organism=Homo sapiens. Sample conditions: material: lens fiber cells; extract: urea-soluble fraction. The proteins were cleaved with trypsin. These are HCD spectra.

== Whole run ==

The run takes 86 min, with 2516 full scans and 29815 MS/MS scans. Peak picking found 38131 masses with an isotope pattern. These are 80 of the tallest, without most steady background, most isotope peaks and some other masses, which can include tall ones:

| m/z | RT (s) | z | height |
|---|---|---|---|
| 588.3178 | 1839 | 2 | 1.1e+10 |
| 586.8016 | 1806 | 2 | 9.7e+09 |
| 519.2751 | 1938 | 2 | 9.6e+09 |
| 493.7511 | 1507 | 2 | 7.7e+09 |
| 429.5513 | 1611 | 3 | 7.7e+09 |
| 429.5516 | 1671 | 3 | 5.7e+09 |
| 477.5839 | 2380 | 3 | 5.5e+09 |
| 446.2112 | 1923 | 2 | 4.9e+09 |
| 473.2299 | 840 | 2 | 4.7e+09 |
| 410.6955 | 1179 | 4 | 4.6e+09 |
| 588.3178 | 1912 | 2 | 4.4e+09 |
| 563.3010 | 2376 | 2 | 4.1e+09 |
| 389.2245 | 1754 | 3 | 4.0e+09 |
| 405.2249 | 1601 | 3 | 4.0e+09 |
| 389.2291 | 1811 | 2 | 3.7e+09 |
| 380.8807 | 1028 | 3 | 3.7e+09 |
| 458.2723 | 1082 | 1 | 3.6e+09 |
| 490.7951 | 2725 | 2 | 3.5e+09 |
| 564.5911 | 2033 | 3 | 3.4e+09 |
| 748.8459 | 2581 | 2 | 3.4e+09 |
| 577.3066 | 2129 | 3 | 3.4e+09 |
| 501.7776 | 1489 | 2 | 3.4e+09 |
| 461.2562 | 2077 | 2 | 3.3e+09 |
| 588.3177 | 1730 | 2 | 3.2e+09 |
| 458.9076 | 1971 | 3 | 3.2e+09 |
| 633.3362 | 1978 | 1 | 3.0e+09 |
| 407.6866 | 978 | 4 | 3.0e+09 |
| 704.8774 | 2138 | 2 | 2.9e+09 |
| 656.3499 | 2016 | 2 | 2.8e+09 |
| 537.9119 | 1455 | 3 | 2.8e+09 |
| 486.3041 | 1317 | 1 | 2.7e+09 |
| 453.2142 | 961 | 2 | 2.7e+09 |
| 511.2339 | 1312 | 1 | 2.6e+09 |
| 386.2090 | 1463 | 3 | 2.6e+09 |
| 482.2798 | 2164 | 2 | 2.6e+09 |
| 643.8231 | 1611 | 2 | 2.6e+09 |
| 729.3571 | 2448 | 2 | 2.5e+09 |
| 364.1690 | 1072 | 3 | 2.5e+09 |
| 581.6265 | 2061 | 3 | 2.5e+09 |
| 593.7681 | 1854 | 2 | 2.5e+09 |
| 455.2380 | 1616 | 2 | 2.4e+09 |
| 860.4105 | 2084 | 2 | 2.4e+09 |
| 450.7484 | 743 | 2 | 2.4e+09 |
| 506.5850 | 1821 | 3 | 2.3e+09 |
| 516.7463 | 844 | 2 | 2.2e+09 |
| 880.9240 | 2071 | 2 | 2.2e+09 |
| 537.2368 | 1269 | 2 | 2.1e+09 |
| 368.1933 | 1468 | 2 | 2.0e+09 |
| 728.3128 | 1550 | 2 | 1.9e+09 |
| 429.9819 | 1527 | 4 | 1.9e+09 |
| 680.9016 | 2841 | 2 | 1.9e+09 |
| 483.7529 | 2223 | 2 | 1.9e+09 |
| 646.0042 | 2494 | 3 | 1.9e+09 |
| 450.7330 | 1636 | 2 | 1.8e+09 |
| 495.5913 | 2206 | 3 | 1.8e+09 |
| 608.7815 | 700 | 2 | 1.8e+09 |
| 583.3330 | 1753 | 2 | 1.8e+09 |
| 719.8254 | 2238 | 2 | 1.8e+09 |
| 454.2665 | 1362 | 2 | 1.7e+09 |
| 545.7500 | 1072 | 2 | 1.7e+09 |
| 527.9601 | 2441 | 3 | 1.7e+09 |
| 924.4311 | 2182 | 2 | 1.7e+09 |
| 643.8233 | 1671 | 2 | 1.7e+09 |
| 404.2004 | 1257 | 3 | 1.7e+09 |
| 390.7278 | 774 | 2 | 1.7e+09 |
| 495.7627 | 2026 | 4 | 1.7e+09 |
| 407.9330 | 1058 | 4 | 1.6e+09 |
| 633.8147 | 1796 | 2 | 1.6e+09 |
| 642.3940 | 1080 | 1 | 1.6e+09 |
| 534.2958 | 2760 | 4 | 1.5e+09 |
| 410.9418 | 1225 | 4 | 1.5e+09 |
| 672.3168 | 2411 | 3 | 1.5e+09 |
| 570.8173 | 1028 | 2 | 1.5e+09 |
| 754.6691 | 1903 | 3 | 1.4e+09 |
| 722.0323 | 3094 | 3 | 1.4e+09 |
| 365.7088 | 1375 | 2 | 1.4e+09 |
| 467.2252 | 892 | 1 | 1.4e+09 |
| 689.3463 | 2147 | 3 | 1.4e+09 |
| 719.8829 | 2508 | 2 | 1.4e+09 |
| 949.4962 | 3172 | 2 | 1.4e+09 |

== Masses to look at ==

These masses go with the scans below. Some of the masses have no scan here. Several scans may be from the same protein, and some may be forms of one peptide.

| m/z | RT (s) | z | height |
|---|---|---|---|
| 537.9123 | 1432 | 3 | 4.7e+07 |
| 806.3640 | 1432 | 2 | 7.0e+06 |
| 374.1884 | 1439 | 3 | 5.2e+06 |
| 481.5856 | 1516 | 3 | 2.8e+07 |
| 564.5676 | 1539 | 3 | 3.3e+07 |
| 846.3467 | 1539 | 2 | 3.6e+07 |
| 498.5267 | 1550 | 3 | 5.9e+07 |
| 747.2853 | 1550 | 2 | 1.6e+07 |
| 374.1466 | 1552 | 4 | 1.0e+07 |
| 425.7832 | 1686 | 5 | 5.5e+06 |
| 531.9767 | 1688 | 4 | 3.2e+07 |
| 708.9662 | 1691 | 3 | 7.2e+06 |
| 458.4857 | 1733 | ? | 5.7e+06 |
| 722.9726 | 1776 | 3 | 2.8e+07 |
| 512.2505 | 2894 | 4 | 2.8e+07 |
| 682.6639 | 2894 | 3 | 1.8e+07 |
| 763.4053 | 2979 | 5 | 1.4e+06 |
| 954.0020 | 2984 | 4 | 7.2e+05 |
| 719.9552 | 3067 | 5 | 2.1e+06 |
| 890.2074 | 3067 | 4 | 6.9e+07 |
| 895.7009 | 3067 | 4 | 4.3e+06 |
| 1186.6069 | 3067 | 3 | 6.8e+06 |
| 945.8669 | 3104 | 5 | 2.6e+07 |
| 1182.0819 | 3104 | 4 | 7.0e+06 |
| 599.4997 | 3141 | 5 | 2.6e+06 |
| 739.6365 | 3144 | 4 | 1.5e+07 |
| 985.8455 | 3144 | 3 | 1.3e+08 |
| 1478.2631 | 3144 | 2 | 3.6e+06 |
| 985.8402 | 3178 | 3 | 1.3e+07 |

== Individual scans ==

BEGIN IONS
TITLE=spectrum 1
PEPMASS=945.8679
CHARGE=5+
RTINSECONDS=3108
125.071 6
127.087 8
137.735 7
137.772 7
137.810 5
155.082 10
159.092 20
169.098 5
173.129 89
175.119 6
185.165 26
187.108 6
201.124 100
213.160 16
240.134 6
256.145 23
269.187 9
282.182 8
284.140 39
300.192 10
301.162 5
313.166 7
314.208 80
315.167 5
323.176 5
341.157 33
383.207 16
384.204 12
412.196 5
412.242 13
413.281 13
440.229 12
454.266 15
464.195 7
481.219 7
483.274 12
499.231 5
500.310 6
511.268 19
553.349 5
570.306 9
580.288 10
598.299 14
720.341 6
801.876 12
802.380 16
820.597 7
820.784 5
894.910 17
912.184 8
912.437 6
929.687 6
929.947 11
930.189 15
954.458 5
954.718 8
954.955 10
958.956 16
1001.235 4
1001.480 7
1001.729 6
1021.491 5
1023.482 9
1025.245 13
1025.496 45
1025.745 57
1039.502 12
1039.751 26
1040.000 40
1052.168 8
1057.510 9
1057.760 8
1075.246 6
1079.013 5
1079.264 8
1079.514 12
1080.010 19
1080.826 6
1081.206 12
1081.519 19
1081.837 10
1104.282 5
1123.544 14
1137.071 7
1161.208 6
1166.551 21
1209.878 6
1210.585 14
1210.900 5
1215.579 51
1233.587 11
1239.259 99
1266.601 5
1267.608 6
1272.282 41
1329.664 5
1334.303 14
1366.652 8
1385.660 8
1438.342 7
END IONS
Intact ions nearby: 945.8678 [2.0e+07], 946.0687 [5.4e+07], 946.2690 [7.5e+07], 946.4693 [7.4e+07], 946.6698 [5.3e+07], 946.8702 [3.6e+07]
Proposed peptides:
  SIIVSAGPWVAFEQSNFRGEMFILEKGEYPRWNTWSSSYR, highly likely, 90%
Protein: Beta-crystallin B1 (CRYBB1, P53674)
Fragment ions:
internal GP-CO	127.087
internal GP	155.082
imm. W	159.092
internal VS-H2O	169.098
a2	173.129
y1	175.119
internal IV-CO	185.165
internal VS	187.108
b2	201.124
internal IV	213.160
internal PW-CO	256.145
internal IVS-H2O	282.182
internal PW	284.140
internal IVS	300.192
b3	314.208
internal EKG	315.167
internal PWV	383.207
internal AGPW	412.196
b4	413.281
internal GPWV	440.229
b5	500.310
y11^2+	720.341
y12^2+	801.876
y12^2+ isotope	802.380
y14^2+	894.910
y15^2+	958.956
y16^2+	1023.482
y17^2+	1080.010
y27^3+	1123.544
y28^3+	1166.551
y29^3+	1215.579
y30^3+	1239.259
y20-H2O^2+	1266.601
y31^3+	1272.282
y32^3+	1334.303
y33^3+	1366.652
y34^3+	1385.660
y36^3+	1438.342

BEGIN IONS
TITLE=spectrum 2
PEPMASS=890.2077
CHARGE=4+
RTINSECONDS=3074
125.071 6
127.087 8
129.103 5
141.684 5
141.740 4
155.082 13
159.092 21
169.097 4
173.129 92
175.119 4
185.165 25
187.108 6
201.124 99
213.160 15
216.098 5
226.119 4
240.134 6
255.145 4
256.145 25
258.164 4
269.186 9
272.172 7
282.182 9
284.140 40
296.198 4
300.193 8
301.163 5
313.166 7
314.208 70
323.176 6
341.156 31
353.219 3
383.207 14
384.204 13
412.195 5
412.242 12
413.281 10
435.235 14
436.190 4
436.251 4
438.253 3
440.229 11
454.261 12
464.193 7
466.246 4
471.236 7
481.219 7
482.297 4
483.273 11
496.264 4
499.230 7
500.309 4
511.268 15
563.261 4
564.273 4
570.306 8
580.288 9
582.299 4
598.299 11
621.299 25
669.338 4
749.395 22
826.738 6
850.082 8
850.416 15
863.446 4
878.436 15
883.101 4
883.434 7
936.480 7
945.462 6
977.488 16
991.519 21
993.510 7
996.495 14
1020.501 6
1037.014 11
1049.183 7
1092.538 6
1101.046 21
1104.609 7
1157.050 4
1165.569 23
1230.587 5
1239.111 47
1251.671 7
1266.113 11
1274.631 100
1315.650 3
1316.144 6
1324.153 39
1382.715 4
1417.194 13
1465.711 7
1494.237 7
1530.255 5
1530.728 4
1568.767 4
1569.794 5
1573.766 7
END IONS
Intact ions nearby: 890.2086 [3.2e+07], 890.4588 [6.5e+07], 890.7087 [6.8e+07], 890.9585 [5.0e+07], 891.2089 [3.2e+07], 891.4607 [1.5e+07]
Against scan 1, the neutral mass is about 1167.50 Da lighter. The peaks in common include that scan's b2, b3, b4, b5 and y1. Shifted by that mass, divided by the ion's charge: scan 1's y17^2+ to 496.264 (y8^2+ here), y30^3+ to 850.082 (y21^3+ here), y31^3+ to 883.101 (y22^3+ here), y33^3+ to 977.488 (y24^3+ here), y34^3+ to 996.495 (y25^3+ here).
Proposed peptides:
  SIIVSAGPWVAFEQSNFRGEMFILEKGEYPR, almost certain, 99%
Protein: Beta-crystallin B1 (CRYBB1, P53674)
Fragment ions:
internal GP-CO	127.087
internal GP	155.082
imm. W	159.092
internal VS-H2O	169.097
a2	173.129
y1	175.119
internal IV-CO	185.165
internal VS	187.108
b2	201.124
internal IV	213.160
internal QS	216.098
internal AGP	226.119
y2-NH3	255.145
internal PW-CO	256.145
y2	272.172
internal IVS-H2O	282.182
internal PW	284.140
b3-H2O	296.198
internal IVS	300.193
b3	314.208
internal PWV	383.207
internal AGPW	412.195
b4	413.281
y3	435.235
internal GPWV	440.229
b5-H2O	482.297
y8^2+	496.264
b5	500.309
y4	564.273
y5	621.299
y6	749.395
y21^3+	850.082
y21^3+ isotope	850.416
y7	878.436
y22^3+	883.101
y22^3+ isotope	883.434
y15^2+	936.480
y24^3+	977.488
y8	991.519
y16^2+	993.510
y25^3+	996.495
y17^2+	1037.014
y27^3+	1049.183
y18-NH3^2+	1092.538
y18^2+	1101.046
y9	1104.609
y19-NH3^2+	1157.050
y19^2+	1165.569
y20-NH3^2+	1230.587
y20^2+	1239.111
y10	1251.671
y21-NH3^2+	1266.113
y21^2+	1274.631
y22-NH3^2+	1315.650
y22-NH3^2+ isotope	1316.144
y22^2+	1324.153
y11	1382.715
y23^2+	1417.194
y24^2+	1465.711
y25^2+	1494.237
y13	1568.767

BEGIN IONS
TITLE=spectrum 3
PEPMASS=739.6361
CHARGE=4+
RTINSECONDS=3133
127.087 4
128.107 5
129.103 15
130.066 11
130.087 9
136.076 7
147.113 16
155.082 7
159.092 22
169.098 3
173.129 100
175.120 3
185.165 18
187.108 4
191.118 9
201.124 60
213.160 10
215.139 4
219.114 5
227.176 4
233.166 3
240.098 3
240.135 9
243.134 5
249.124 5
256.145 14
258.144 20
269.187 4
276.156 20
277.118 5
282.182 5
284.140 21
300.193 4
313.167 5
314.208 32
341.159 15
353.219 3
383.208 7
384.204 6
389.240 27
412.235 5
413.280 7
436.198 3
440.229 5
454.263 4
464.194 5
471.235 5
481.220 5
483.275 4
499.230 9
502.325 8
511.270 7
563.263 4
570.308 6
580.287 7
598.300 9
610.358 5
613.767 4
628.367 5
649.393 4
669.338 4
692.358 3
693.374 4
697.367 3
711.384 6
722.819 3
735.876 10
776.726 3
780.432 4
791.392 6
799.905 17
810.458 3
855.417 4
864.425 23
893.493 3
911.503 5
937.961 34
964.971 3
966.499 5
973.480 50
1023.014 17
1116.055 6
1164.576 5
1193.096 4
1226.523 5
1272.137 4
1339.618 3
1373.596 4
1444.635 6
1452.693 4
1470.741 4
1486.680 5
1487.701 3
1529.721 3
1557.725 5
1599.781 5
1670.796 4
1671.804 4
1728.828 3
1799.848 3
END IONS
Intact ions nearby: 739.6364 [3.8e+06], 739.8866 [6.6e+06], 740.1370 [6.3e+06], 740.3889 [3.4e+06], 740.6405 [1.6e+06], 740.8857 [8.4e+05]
Relative to scan 2, the neutral mass is about 602.29 Da lighter. Shared peaks include scan 2's b2, b3 and b4. Shifted by that mass: scan 2's y6 to 147.113 (y1 here), y7 to 276.156 (y2 here), y8 to 389.240 (y3 here), y9 to 502.325 (y4 here), y10 to 649.393 (y5 here).
Proposed peptides:
  SIIVSAGPWVAFEQSNFRGEMFILEK, almost certain, 99%
Protein: Beta-crystallin B1 (CRYBB1, P53674)
Fragment ions:
internal GP-CO	127.087
y1-H2O	129.103
y1-NH3	130.087
y1	147.113
internal GP	155.082
imm. W	159.092
internal VS-H2O	169.098
a2	173.129
internal IV-CO	185.165
internal VS	187.108
internal AF-CO	191.118
b2	201.124
internal IV	213.160
internal LE-CO	215.139
internal AF	219.114
internal II	227.176
internal LE	243.134
internal FE-CO	249.124
internal PW-CO	256.145
y2-H2O	258.144
y2	276.156
internal FE	277.118
internal IVS-H2O	282.182
internal PW	284.140
internal IVS	300.193
b3	314.208
internal PWV	383.208
y3	389.240
b4	413.280
internal GPWV	440.229
y4	502.325
b7-H2O	610.358
b7	628.367
y5	649.393
y11^2+	692.358
y12^2+	735.876
y19^3+	776.726
y6	780.432
y13-NH3^2+	791.392
y13^2+	799.905
y14-H2O^2+	855.417
y14^2+	864.425
b9-H2O	893.493
b9	911.503
y15^2+	937.961
y16-NH3^2+	964.971
y8	966.499
y16^2+	973.480
y17^2+	1023.014
y18^2+	1116.055
y19^2+	1164.576
y20^2+	1193.096
y22^2+	1272.137
y12	1470.741

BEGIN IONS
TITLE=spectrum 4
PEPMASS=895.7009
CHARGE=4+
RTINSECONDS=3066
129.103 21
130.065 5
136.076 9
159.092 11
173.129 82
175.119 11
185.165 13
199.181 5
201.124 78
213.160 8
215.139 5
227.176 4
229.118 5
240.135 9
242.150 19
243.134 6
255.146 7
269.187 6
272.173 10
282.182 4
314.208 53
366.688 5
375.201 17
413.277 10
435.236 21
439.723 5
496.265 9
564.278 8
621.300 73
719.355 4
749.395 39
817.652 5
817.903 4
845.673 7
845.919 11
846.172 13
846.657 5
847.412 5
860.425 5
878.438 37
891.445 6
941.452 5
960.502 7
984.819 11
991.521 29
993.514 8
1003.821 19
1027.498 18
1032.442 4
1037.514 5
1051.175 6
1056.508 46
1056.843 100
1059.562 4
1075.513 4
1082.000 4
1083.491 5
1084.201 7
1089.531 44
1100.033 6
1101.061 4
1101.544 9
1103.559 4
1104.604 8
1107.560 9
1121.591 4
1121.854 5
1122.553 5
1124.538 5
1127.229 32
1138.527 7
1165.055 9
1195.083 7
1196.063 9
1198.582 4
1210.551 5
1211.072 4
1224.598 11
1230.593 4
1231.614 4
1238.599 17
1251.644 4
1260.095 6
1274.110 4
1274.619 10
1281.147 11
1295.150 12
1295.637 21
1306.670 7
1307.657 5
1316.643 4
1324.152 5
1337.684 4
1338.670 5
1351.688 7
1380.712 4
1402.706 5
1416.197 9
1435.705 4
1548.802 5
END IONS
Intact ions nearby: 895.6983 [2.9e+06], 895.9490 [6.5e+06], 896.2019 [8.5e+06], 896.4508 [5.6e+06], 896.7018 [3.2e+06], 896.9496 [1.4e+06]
Proposed peptides: none found

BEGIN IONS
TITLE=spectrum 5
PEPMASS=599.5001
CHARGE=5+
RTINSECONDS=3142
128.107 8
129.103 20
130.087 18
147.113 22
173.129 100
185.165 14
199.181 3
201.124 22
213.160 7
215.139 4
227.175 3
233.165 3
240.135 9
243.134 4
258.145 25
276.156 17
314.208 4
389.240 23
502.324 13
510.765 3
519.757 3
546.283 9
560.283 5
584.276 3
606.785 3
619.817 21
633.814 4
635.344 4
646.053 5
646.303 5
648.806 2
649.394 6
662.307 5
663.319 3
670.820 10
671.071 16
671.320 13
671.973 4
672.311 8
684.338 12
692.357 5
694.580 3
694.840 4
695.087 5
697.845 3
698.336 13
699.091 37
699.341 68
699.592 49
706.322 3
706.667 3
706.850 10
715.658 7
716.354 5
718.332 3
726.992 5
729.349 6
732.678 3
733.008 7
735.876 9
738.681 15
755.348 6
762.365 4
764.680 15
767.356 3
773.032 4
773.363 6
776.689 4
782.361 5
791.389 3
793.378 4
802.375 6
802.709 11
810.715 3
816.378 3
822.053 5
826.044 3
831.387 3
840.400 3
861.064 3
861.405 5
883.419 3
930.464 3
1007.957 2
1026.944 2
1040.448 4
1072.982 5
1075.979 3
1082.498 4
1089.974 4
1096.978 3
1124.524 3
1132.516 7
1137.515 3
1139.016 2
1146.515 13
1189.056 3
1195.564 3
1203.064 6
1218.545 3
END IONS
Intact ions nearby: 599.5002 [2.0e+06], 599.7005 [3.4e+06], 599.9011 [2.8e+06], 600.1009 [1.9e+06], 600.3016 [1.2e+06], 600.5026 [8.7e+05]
Proposed peptides:
  SIIVSAGPWVAFEQSNFRGEMFILEK plus a potassium ion in place of a proton (+37.956 Da), site not determined, about even, 40%
Protein: Beta-crystallin B1 (CRYBB1, P53674), if the peptide is right
Fragment ions:
y1-H2O	129.103
y1-NH3	130.087
y1	147.113
a2	173.129
b2	201.124
y2-H2O	258.145
y2	276.156
b3	314.208
y3	389.240
y4	502.324
y10^2+	635.344
y5	649.394
y11^2+	692.357
y12^2+	735.876
y13-NH3^2+	791.389
y22^3+	861.064
y22^3+ isotope	861.405
y20-H2O^2+	1203.064

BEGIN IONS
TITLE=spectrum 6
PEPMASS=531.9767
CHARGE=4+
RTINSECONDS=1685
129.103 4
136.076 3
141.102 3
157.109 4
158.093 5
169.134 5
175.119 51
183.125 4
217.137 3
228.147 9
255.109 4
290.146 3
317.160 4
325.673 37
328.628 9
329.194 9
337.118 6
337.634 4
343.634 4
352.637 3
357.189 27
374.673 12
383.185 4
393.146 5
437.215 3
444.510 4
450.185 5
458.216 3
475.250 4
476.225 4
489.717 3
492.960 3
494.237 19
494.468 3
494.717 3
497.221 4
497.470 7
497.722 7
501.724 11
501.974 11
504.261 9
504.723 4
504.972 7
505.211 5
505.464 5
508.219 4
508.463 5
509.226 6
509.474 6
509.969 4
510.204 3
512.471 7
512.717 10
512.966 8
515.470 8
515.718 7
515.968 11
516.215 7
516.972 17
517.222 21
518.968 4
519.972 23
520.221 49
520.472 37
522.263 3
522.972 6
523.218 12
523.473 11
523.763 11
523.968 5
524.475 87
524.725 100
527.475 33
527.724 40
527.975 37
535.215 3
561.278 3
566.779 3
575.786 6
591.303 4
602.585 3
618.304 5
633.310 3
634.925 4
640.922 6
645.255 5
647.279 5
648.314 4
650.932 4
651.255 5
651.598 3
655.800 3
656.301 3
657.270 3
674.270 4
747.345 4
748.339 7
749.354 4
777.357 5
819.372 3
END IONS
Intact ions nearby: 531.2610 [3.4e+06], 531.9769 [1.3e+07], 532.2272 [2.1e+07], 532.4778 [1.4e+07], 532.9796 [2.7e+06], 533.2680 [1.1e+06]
Proposed peptides:
  RAEFSGEC(+57.02)SNLADRGFDR and a calcium ion in place of two protons (+37.947 Da), position not fixed by the fragments, highly likely, 90%
Protein: Beta-crystallin B1 (CRYBB1, P53674)
Fragment ions:
y1-H2O	157.109
y1-NH3	158.093
y1	175.119
b2	228.147
y2	290.146
y5-NH3^2+	317.160
y5^2+	325.673
a3	329.194
b3	357.189
y6-NH3^2+	374.673
y6^2+	383.185
y3	437.215
y8^2+	475.250
y4-H2O	476.225
y4	494.237
b4	504.261
y9-NH3^2+	523.763
p-H2O^4+	527.475
p-NH3^4+	527.724
p-NH3^4+ isotope	527.975
y10-H2O^2+	566.779
y10^2+	575.786
y5-NH3	633.310
b11^2+	645.255
y11-NH3^2+	647.279
b6	648.314
b17^3+	650.932
y11^2+	655.800
y11^2+ isotope	656.301
y6-H2O	747.345
y6-NH3	748.339
y7-NH3	819.372

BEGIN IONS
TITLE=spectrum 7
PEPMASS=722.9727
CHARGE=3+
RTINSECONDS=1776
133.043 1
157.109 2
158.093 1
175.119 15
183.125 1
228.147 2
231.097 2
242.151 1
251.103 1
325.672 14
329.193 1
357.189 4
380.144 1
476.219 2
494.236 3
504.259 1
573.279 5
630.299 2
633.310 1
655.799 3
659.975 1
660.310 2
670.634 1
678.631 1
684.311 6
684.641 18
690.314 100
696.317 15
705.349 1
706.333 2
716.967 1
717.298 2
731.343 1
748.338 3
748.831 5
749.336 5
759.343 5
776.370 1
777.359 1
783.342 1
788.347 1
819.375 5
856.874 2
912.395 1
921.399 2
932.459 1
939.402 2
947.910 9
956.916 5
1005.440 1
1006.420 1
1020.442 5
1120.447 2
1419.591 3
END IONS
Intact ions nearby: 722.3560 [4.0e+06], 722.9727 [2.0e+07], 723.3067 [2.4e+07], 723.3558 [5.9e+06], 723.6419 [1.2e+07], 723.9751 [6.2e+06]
Compared with scan 6, this peptide measures about 42.02 Da heavier. Shared peaks include scan 6's b2, b3, b4, y1, y4, y5^2+ and y11^2+.
Proposed peptides:
  RAEFS(+79.97)GEC(+57.02)SNLADRGFDR, almost certain, 99%
Protein: Beta-crystallin B1 (CRYBB1, P53674)
Fragment ions:
imm. C(cam)	133.043
y1-H2O	157.109
y1-NH3	158.093
y1	175.119
b2	228.147
y5^2+	325.672
a3	329.193
b3	357.189
y4	494.236
b4	504.259
b5-H3PO4	573.279
b6-H3PO4	630.299
y5-NH3	633.310
y11^2+	655.799
p-H3PO4^3+	690.314
p-H2O^3+	716.967
p-NH3^3+	717.298
y6-NH3	748.338
y13^2+	748.831
y13^2+ isotope	749.336
b7-H3PO4	759.343
y14-H3PO4^2+	783.342
b14-H3PO4^2+	788.347
y7-NH3	819.375
y15-H3PO4^2+	856.874
y16-H3PO4^2+	921.399
y8-NH3	932.459
b17-H3PO4^2+	947.910
y17-H3PO4^2+	956.916
b10-H3PO4	1120.447
b13-H3PO4	1419.591

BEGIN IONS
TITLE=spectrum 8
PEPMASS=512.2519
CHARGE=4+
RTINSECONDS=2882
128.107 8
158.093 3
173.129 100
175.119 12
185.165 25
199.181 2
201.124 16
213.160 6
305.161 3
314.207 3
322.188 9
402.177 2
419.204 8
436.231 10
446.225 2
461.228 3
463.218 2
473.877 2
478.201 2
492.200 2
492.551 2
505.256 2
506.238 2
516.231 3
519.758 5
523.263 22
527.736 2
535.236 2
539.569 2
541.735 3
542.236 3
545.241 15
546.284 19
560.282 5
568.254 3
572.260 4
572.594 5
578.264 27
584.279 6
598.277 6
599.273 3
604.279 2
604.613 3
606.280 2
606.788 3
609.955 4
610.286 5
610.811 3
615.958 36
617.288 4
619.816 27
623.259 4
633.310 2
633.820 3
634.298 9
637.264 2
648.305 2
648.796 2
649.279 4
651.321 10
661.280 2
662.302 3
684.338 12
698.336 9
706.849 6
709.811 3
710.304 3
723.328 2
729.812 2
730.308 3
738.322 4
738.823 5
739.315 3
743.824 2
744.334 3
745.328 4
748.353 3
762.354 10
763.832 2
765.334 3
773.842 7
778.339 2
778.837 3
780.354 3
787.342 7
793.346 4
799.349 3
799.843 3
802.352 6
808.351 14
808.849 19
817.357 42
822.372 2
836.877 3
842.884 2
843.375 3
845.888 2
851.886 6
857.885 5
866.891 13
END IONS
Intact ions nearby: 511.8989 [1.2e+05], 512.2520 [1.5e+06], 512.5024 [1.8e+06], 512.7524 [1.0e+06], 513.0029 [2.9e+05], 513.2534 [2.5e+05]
Relative to scan 3, this peptide measures about 909.54 Da lighter. Recurring here: that scan's b2 and b3. Shifted by that mass, divided by the ion's charge: that scan's y17^2+ to 568.254 (y9^2+ here), y18^2+ to 661.280 (y10^2+ here), y19^2+ to 709.811 (y11^2+ here), y20^2+ to 738.322 (y12^2+ here), y22^2+ to 817.357 (y14^2+ here).
Proposed peptides:
  SIIVSAGPWVAFEQSNFR + a potassium ion in place of a proton (+37.956 Da) (site open), highly likely, 90%
Protein: Beta-crystallin B1 (CRYBB1, P53674)
Fragment ions:
y1-NH3	158.093
a2	173.129
y1	175.119
internal IV-CO	185.165
b2	201.124
internal IV	213.160
y2-NH3	305.161
b3	314.207
y2	322.188
y3-NH3	419.204
y3	436.231
y4-H2O	505.256
y4-NH3	506.238
y4	523.263
y9^2+	568.254
y5-H2O	633.310
y5-NH3	634.298
y5	651.321
y10^2+	661.280
y11^2+	709.811
y12-NH3^2+	729.812
y12-NH3^2+ isotope	730.308
y12^2+	738.322
y12^2+ isotope	738.823
y13-NH3^2+	765.334
y13^2+	773.842
y14-H2O^2+	808.351
y14-NH3^2+	808.849
y14^2+	817.357
y15-H2O^2+	857.885
y15^2+	866.891

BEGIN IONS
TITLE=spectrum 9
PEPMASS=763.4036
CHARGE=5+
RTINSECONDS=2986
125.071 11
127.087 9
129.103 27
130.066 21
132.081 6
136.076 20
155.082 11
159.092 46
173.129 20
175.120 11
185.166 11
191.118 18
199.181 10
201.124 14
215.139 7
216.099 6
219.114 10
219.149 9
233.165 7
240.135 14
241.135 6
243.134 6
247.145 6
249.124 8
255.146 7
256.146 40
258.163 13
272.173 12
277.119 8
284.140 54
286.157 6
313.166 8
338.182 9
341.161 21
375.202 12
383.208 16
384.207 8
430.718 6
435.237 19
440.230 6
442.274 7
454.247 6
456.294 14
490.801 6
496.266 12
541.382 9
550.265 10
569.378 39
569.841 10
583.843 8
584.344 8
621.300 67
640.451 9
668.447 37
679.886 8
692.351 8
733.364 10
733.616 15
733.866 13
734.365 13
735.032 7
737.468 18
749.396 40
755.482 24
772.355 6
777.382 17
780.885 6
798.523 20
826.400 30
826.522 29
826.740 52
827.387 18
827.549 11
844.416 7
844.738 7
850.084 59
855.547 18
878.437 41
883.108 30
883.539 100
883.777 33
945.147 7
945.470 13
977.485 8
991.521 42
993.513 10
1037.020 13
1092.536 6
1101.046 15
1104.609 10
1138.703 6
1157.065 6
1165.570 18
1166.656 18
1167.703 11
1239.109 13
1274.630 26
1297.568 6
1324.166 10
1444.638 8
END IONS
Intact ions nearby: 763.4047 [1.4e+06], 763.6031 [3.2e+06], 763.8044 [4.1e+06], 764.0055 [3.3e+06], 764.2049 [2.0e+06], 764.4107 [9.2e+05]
Against scan 2, the neutral mass is about 255.18 Da heavier. Recurring here: scan 2's y18^2+, y19^2+, y20^2+, y21^2+, y21^3+, y22^2+, y22^3+ and y24^3+. Moved by the same mass: that scan's b2 to 456.294 (b4 here), b3 to 569.378 (b5 here), b4 to 668.447 (b6 here), b5 to 755.482 (b7 here).
Proposed peptides:
  VRSIIVSAGPWVAFEQSNFRGEMFILEKGEYPR, highly likely, 90%
Protein: Beta-crystallin B1 (CRYBB1, P53674)
Fragment ions:
internal GP-CO	127.087
imm. Y	136.076
internal GP	155.082
imm. W	159.092
internal SI-CO	173.129
y1	175.120
internal AF-CO	191.118
internal SI	201.124
internal LE-CO	215.139
internal QS	216.099
internal AF	219.114
internal LE	243.134
internal FE-CO	249.124
y2-NH3	255.146
internal PW-CO	256.146
internal WV-CO	258.163
y2	272.173
internal FE	277.119
internal PW	284.140
internal WV	286.157
internal GPW	341.161
y6^2+	375.202
internal PWV	383.208
y7-H2O^2+	430.718
y3	435.237
internal GPWV	440.230
b9^2+	442.274
internal PWVA	454.247
b4	456.294
b10^2+	490.801
y8^2+	496.266
a5	541.382
b5	569.378
b11^2+	583.843
b11^2+ isotope	584.344
y5	621.300
a6	640.451
b6	668.447
y18^3+	734.365
b7-H2O	737.468
y6	749.396
b7	755.482
y19^3+	777.382
a8	798.523
y20^3+	826.400
b8	826.522
y20^3+ isotope	826.740
y21^3+	850.084
a9	855.547
y7	878.437
y22^3+	883.108
b9	883.539
y24^3+	977.485
y8	991.521
y16^2+	993.513
y17^2+	1037.020
y18-NH3^2+	1092.536
y18^2+	1101.046
y9	1104.609
y19-NH3^2+	1157.065
y19^2+	1165.570
y20^2+	1239.109
y21^2+	1274.630
y22^2+	1324.166

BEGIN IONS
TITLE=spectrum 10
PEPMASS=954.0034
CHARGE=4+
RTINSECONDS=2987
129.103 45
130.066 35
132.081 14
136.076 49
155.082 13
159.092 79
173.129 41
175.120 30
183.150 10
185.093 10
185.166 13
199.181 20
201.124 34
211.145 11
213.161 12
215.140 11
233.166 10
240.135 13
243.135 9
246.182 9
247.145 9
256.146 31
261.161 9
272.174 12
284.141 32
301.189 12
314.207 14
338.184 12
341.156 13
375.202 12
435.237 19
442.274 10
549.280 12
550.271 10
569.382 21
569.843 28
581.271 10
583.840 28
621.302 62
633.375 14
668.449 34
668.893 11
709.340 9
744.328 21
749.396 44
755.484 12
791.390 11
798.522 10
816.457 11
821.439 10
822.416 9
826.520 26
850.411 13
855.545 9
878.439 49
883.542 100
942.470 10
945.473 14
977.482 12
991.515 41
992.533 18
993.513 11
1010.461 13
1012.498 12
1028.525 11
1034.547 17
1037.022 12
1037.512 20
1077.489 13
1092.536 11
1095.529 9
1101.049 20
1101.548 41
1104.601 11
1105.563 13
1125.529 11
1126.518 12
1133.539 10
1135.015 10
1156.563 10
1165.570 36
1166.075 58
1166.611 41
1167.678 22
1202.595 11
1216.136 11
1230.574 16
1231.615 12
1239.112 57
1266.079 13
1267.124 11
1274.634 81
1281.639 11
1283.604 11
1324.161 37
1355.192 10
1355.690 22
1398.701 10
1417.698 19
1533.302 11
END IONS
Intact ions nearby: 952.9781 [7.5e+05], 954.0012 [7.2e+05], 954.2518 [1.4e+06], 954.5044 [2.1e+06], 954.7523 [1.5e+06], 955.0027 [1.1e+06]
The same neutral mass as scan 9, in a different charge state and at about the same time. Shared peaks include that scan's y16^2+, y17^2+, y18^2+, y19^2+, y20^2+, y21^2+, y22^2+ and y24^3+.
Proposed peptides:
  VRSIIVSAGPWVAFEQSNFRGEMFILEKGEYPR, highly likely, 90%
Protein: Beta-crystallin B1 (CRYBB1, P53674)
Fragment ions:
imm. Y	136.076
internal GP	155.082
imm. W	159.092
internal SI-CO	173.129
y1	175.120
internal IV-CO	185.166
internal SI	201.124
internal IV	213.161
internal LE-CO	215.140
internal FI-CO	233.166
internal LE	243.135
internal PW-CO	256.146
internal FI	261.161
y2	272.174
internal PW	284.141
internal SII	314.207
y6^2+	375.202
y3	435.237
b9^2+	442.274
b5	569.382
b11^2+	583.840
y5	621.302
b12^2+	633.375
b6	668.449
b13^2+	668.893
y6	749.396
b7	755.484
a8	798.522
b8	826.520
a9	855.545
y7	878.439
b9	883.542
y24^3+	977.482
y8	991.515
y16^2+	993.513
y17^2+	1037.022
y18-NH3^2+	1092.536
y18^2+	1101.049
y18^2+ isotope	1101.548
y9	1104.601
y19-H2O^2+	1156.563
y19^2+	1165.570
y19^2+ isotope	1166.075
b22^2+	1216.136
y20^2+	1239.112
y21^2+	1274.634
y22^2+	1324.161
b24^2+	1355.192
b24^2+ isotope	1355.690

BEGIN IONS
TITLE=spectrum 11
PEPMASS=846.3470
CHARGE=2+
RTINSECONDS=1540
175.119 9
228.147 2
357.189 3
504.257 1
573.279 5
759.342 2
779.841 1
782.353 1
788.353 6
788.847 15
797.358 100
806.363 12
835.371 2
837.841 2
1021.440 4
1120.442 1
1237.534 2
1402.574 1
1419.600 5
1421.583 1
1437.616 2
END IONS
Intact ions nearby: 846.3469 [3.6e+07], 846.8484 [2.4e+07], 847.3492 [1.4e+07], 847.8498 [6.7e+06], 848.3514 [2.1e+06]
Against scan 7, the neutral mass is about 475.22 Da lighter. Shared peaks include that scan's b2, b3, b4 and y1.
Proposed peptides:
  RAEFS(+79.97)GEC(+57.02)SNLADR, almost certain, 99%
Protein: Beta-crystallin B1 (CRYBB1, P53674)
Fragment ions:
y1	175.119
b2	228.147
b3	357.189
b4	504.257
b5-H3PO4	573.279
b7-H3PO4	759.342
p-H3PO4^2+	797.358
y7	835.371
p-NH3^2+	837.841
y9	1021.440
b10-H3PO4	1120.442
y11-H3PO4	1237.534
b13-H3PO4	1419.600
y13-H3PO4	1437.616

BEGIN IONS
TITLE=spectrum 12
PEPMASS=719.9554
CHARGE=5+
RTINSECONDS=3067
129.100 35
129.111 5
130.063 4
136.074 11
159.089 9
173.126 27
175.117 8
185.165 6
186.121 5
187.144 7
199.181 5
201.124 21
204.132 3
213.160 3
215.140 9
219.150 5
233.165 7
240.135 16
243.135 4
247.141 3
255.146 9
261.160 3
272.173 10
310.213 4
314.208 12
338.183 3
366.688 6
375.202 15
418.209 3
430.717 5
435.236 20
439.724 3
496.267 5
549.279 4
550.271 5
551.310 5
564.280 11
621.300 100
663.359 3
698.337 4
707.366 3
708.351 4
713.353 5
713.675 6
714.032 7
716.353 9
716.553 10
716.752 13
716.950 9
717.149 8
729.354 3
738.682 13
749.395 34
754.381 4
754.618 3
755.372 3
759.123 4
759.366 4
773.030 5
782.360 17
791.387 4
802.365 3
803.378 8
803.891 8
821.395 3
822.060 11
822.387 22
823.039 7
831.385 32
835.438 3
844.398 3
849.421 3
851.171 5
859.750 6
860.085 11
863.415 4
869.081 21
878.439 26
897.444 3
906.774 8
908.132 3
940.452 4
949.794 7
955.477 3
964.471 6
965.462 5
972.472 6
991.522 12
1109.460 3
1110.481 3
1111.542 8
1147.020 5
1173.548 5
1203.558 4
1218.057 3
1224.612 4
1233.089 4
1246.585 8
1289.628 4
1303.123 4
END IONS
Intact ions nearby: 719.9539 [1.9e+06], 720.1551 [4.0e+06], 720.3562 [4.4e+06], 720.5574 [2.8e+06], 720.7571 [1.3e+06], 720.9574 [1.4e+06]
Proposed peptides:
  SIIVSAGPWVAFEQSNFRGEM(+15.99)FILEKGEYPR + a sodium ion in place of a proton (+21.982 Da) (site open), about even, 40%
Protein: Beta-crystallin B1 (CRYBB1, P53674), if the peptide is right
Fragment ions:
imm. Y	136.074
imm. W	159.089
a2	173.126
y1	175.117
internal IV-CO	185.165
b2	201.124
internal IV	213.160
internal LE-CO	215.140
internal FI-CO	233.165
internal LE	243.135
y2-NH3	255.146
internal FI	261.160
y2	272.173
b3	314.208
y6-NH3^2+	366.688
y6^2+	375.202
y3-NH3	418.209
y7-H2O^2+	430.717
y3	435.236
y7^2+	439.724
y8^2+	496.267
y4	564.280
y5	621.300
p-H2O^5+	716.353
p-NH3^5+	716.553
p-NH3^5+ isotope	716.752
p-NH3^5+ 2nd isotope	716.950
p-NH3^5+ 3rd isotope	717.149
y6	749.395
y13^2+	803.891
y7	878.439
y15^2+	955.477
y8	991.522
b22^2+	1246.585
b23^2+	1303.123

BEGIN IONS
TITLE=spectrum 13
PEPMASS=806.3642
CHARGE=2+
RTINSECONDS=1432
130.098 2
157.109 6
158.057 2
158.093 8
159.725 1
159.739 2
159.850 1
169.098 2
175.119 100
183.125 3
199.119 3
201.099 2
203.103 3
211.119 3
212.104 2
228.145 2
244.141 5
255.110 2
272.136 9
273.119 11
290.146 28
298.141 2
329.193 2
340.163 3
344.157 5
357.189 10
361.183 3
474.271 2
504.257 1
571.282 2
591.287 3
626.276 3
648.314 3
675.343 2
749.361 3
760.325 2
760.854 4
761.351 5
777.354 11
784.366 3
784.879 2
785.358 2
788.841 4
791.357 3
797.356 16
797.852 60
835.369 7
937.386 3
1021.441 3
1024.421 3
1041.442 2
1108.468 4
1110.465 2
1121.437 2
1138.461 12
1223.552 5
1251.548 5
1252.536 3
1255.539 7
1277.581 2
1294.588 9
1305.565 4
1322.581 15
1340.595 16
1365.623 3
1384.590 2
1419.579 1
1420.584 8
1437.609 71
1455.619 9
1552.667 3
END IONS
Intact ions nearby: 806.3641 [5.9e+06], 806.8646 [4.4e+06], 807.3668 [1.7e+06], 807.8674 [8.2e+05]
Against scan 11, this peptide measures about 79.97 Da lighter. The peaks in common include scan 11's b2, b3, b4, y1, y7 and y9.
Proposed peptides:
  RAEFSGEC(+57.02)SNLADR, almost certain, 99%
Protein: Beta-crystallin B1 (CRYBB1, P53674)
Fragment ions:
y1-H2O	157.109
y1-NH3	158.093
y1	175.119
b2-NH3	211.119
b2	228.145
y2-H2O	272.136
y2-NH3	273.119
y2	290.146
a3	329.193
b3-NH3	340.163
y3-NH3	344.157
b3	357.189
y3	361.183
y4	474.271
b4	504.257
y5-NH3	571.282
b5	591.287
b11^2+	626.276
b6	648.314
y6	675.343
a7	749.361
b7-NH3	760.325
b7	777.354
p-H2O^2+	797.356
p-NH3^2+	797.852
y7	835.369
b8	937.386
y9	1021.441
b9	1024.421
y10	1108.468
a10	1110.465
b10-NH3	1121.437
b10	1138.461
a11	1223.552
b11	1251.548
y11	1255.539
a12	1294.588
b12-NH3	1305.565
b12	1322.581
y12	1384.590
b13-NH3	1420.584
b13	1437.609
y13	1455.619

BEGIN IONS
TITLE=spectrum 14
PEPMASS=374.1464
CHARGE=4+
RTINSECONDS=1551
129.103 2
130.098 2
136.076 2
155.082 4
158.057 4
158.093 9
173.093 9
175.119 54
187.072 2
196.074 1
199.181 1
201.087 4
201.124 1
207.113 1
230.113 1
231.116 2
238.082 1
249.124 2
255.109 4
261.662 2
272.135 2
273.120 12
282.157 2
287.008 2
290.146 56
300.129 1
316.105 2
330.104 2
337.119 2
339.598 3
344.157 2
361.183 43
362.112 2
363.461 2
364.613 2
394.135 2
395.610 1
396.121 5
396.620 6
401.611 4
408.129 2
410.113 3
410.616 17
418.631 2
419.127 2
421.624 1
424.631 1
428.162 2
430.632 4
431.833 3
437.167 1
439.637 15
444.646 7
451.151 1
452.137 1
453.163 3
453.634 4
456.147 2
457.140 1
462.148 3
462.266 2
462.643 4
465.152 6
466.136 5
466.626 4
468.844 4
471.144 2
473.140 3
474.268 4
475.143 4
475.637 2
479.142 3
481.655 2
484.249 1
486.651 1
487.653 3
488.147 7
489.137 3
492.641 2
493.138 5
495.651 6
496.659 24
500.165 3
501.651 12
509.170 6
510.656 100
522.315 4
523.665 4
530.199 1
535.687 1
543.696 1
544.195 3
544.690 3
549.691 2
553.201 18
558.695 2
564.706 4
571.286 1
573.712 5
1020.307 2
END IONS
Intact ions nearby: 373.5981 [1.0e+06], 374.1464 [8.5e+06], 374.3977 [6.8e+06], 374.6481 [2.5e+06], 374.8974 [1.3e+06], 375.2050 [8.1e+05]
Relative to scan 13, the neutral mass is about 118.16 Da lighter. Shared peaks include that scan's y1, y2, y3 and y4. Moved by the same mass: scan 13's b10 to 1020.307 (b9 here).
Proposed peptides:
  AEFSGEC(+57.02)SNLADR plus a calcium ion in place of two protons (+37.947 Da), site not determined, highly likely, 90%
Protein: Beta-crystallin B1 (CRYBB1, P53674)
Fragment ions:
y1-NH3	158.093
a2	173.093
y1	175.119
b2	201.087
y2-H2O	272.135
y2-NH3	273.120
y2	290.146
y3-NH3	344.157
y3	361.183
internal C(+57.02)SN	362.112
y4	474.268
y9^2+	530.199
y10-H2O^2+	564.706
y5-NH3	571.286
y10^2+	573.712
b9	1020.307

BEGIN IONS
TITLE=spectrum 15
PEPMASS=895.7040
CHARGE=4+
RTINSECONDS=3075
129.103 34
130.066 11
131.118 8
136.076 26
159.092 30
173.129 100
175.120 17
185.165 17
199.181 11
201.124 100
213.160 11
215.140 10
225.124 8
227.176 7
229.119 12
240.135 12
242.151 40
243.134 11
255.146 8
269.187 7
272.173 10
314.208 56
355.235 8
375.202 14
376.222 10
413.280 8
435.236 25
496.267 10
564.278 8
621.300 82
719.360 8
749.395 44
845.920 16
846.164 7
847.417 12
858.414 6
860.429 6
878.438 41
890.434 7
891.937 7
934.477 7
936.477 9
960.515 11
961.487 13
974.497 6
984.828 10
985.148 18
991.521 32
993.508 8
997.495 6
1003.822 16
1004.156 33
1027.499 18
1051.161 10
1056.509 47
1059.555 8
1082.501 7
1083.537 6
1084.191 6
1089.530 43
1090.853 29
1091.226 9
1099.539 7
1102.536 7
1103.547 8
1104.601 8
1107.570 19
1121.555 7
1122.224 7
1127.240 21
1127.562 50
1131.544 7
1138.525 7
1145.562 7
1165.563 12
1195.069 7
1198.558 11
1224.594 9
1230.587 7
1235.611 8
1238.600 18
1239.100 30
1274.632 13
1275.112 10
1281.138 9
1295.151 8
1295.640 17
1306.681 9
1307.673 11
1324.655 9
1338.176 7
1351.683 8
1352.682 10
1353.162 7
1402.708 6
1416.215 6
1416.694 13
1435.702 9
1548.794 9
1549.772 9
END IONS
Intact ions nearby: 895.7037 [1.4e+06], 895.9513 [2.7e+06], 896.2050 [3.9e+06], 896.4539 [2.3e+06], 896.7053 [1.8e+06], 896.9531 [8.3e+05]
Proposed peptides: unassigned

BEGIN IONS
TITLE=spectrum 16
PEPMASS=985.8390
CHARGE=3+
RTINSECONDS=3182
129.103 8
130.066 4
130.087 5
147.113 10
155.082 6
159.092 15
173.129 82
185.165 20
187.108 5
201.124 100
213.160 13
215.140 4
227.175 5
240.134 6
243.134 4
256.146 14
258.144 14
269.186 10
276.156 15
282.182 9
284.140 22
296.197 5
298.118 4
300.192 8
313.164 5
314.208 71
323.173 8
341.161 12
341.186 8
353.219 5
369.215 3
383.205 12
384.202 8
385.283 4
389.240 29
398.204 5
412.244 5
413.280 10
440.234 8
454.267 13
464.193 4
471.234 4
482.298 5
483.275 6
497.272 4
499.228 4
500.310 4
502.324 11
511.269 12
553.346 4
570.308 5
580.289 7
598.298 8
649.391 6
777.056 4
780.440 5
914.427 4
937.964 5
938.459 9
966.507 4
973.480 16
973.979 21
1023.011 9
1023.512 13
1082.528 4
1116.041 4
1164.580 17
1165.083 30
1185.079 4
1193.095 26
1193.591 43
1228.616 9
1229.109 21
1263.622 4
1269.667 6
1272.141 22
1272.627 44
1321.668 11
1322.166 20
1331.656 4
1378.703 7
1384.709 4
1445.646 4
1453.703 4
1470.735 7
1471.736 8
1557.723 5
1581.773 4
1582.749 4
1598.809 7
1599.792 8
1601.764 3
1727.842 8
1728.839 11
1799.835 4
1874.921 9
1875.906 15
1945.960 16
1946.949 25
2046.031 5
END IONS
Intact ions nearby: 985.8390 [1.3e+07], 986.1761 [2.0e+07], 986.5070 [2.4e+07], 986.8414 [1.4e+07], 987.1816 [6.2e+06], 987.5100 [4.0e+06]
The same neutral mass as scan 3, in a different charge state. The peaks in common include scan 3's y12, y15^2+, y16^2+, y17^2+, y18^2+, y19^2+, y20^2+ and y22^2+.
Proposed peptides:
  SIIVSAGPWVAFEQSNFRGEMFILEK, almost certain, 99%
Protein: Beta-crystallin B1 (CRYBB1, P53674)
Fragment ions:
y1-H2O	129.103
y2-NH3^2+	130.066
y1-NH3	130.087
y1	147.113
internal GP	155.082
imm. W	159.092
a2	173.129
internal IV-CO	185.165
internal VS	187.108
b2	201.124
internal IV	213.160
internal LE-CO	215.140
internal II	227.175
internal LE	243.134
internal PW-CO	256.146
y2-H2O	258.144
y2	276.156
internal IVS-H2O	282.182
internal PW	284.140
b3-H2O	296.197
internal IVS	300.192
b3	314.208
internal GPW	341.161
a4	385.283
y3	389.240
b4	413.280
internal GPWV	440.234
b5-H2O	482.298
b5	500.310
y4	502.324
y5	649.391
y6	780.440
y15^2+	937.964
y15^2+ isotope	938.459
y8	966.507
y16^2+	973.480
y16^2+ isotope	973.979
y17^2+	1023.011
y17^2+ isotope	1023.512
y18^2+	1116.041
y19^2+	1164.580
y19^2+ isotope	1165.083
y20^2+	1193.095
y20^2+ isotope	1193.591
y21^2+	1228.616
y21^2+ isotope	1229.109
y22-NH3^2+	1263.622
y10	1269.667
y22^2+	1272.141
y23^2+	1321.668
y23^2+ isotope	1322.166
y12-NH3	1453.703
y12	1470.735
y12 isotope	1471.736
y13-NH3	1581.773
y13	1598.809
y14	1727.842
y14 isotope	1728.839
y15	1874.921
y16	1945.960
y16 isotope	1946.949

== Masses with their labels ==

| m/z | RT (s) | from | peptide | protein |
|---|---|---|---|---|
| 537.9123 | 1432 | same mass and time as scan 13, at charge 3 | RAEFSGEC(+57.02)SNLADR | CRYBB1 |
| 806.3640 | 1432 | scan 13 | RAEFSGEC(+57.02)SNLADR | CRYBB1 |
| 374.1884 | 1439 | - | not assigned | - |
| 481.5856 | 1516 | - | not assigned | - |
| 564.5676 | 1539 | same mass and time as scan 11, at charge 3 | RAEFS(+79.97)GEC(+57.02)SNLADR | CRYBB1 |
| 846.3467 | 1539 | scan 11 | RAEFS(+79.97)GEC(+57.02)SNLADR | CRYBB1 |
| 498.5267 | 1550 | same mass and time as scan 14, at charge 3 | AEFSGEC(+57.02)SNLADR with a calcium ion in place of two protons (+37.947 Da) (unlocalised) | CRYBB1 |
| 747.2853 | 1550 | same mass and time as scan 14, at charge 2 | AEFSGEC(+57.02)SNLADR + a calcium ion in place of two protons (+37.947 Da) (site open) | CRYBB1 |
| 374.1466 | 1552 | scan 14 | AEFSGEC(+57.02)SNLADR, carrying a calcium ion in place of two protons (+37.947 Da) at an undetermined site | CRYBB1 |
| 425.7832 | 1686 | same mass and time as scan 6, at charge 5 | RAEFSGEC(+57.02)SNLADRGFDR + a calcium ion in place of two protons (+37.947 Da) (site open) | CRYBB1 |
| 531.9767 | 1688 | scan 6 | RAEFSGEC(+57.02)SNLADRGFDR + a calcium ion in place of two protons (+37.947 Da) (site open) | CRYBB1 |
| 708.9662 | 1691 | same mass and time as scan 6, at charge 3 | RAEFSGEC(+57.02)SNLADRGFDR plus a calcium ion in place of two protons (+37.947 Da), site not determined | CRYBB1 |
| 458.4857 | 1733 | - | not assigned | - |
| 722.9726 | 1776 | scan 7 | RAEFS(+79.97)GEC(+57.02)SNLADRGFDR | CRYBB1 |
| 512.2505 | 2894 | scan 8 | SIIVSAGPWVAFEQSNFR, carrying a potassium ion in place of a proton (+37.956 Da) at an undetermined site | CRYBB1 |
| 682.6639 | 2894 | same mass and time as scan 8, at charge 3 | SIIVSAGPWVAFEQSNFR with a potassium ion in place of a proton (+37.956 Da) (unlocalised) | CRYBB1 |
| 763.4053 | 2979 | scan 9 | VRSIIVSAGPWVAFEQSNFRGEMFILEKGEYPR | CRYBB1 |
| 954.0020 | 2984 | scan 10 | VRSIIVSAGPWVAFEQSNFRGEMFILEKGEYPR | CRYBB1 |
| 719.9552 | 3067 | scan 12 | SIIVSAGPWVAFEQSNFRGEM(+15.99)FILEKGEYPR, carrying a sodium ion in place of a proton (+21.982 Da) at an undetermined site (only a guess) | CRYBB1, if the peptide is right |
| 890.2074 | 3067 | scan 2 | SIIVSAGPWVAFEQSNFRGEMFILEKGEYPR | CRYBB1 |
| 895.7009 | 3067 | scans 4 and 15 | not assigned | - |
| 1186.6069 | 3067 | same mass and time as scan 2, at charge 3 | SIIVSAGPWVAFEQSNFRGEMFILEKGEYPR | CRYBB1 |
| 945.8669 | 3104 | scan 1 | SIIVSAGPWVAFEQSNFRGEMFILEKGEYPRWNTWSSSYR | CRYBB1 |
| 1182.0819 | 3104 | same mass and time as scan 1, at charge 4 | SIIVSAGPWVAFEQSNFRGEMFILEKGEYPRWNTWSSSYR | CRYBB1 |
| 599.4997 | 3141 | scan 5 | SIIVSAGPWVAFEQSNFRGEMFILEK plus a potassium ion in place of a proton (+37.956 Da), site not determined (only a guess) | CRYBB1, if the peptide is right |
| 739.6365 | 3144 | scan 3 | SIIVSAGPWVAFEQSNFRGEMFILEK | CRYBB1 |
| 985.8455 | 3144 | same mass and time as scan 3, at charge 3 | SIIVSAGPWVAFEQSNFRGEMFILEK | CRYBB1 |
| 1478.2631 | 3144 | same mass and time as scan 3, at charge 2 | SIIVSAGPWVAFEQSNFRGEMFILEK | CRYBB1 |
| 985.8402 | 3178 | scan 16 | SIIVSAGPWVAFEQSNFRGEMFILEK | CRYBB1 |

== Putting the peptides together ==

- Scans 1, 2, 3, 6, 7, 8, 9, 10, 11, 13, 14 and 16: 8 peptides of Beta-crystallin B1 (CRYBB1, P53674). These scans cover residues 73-132 of its 252 residues. Scans 5 and 12 may belong here too.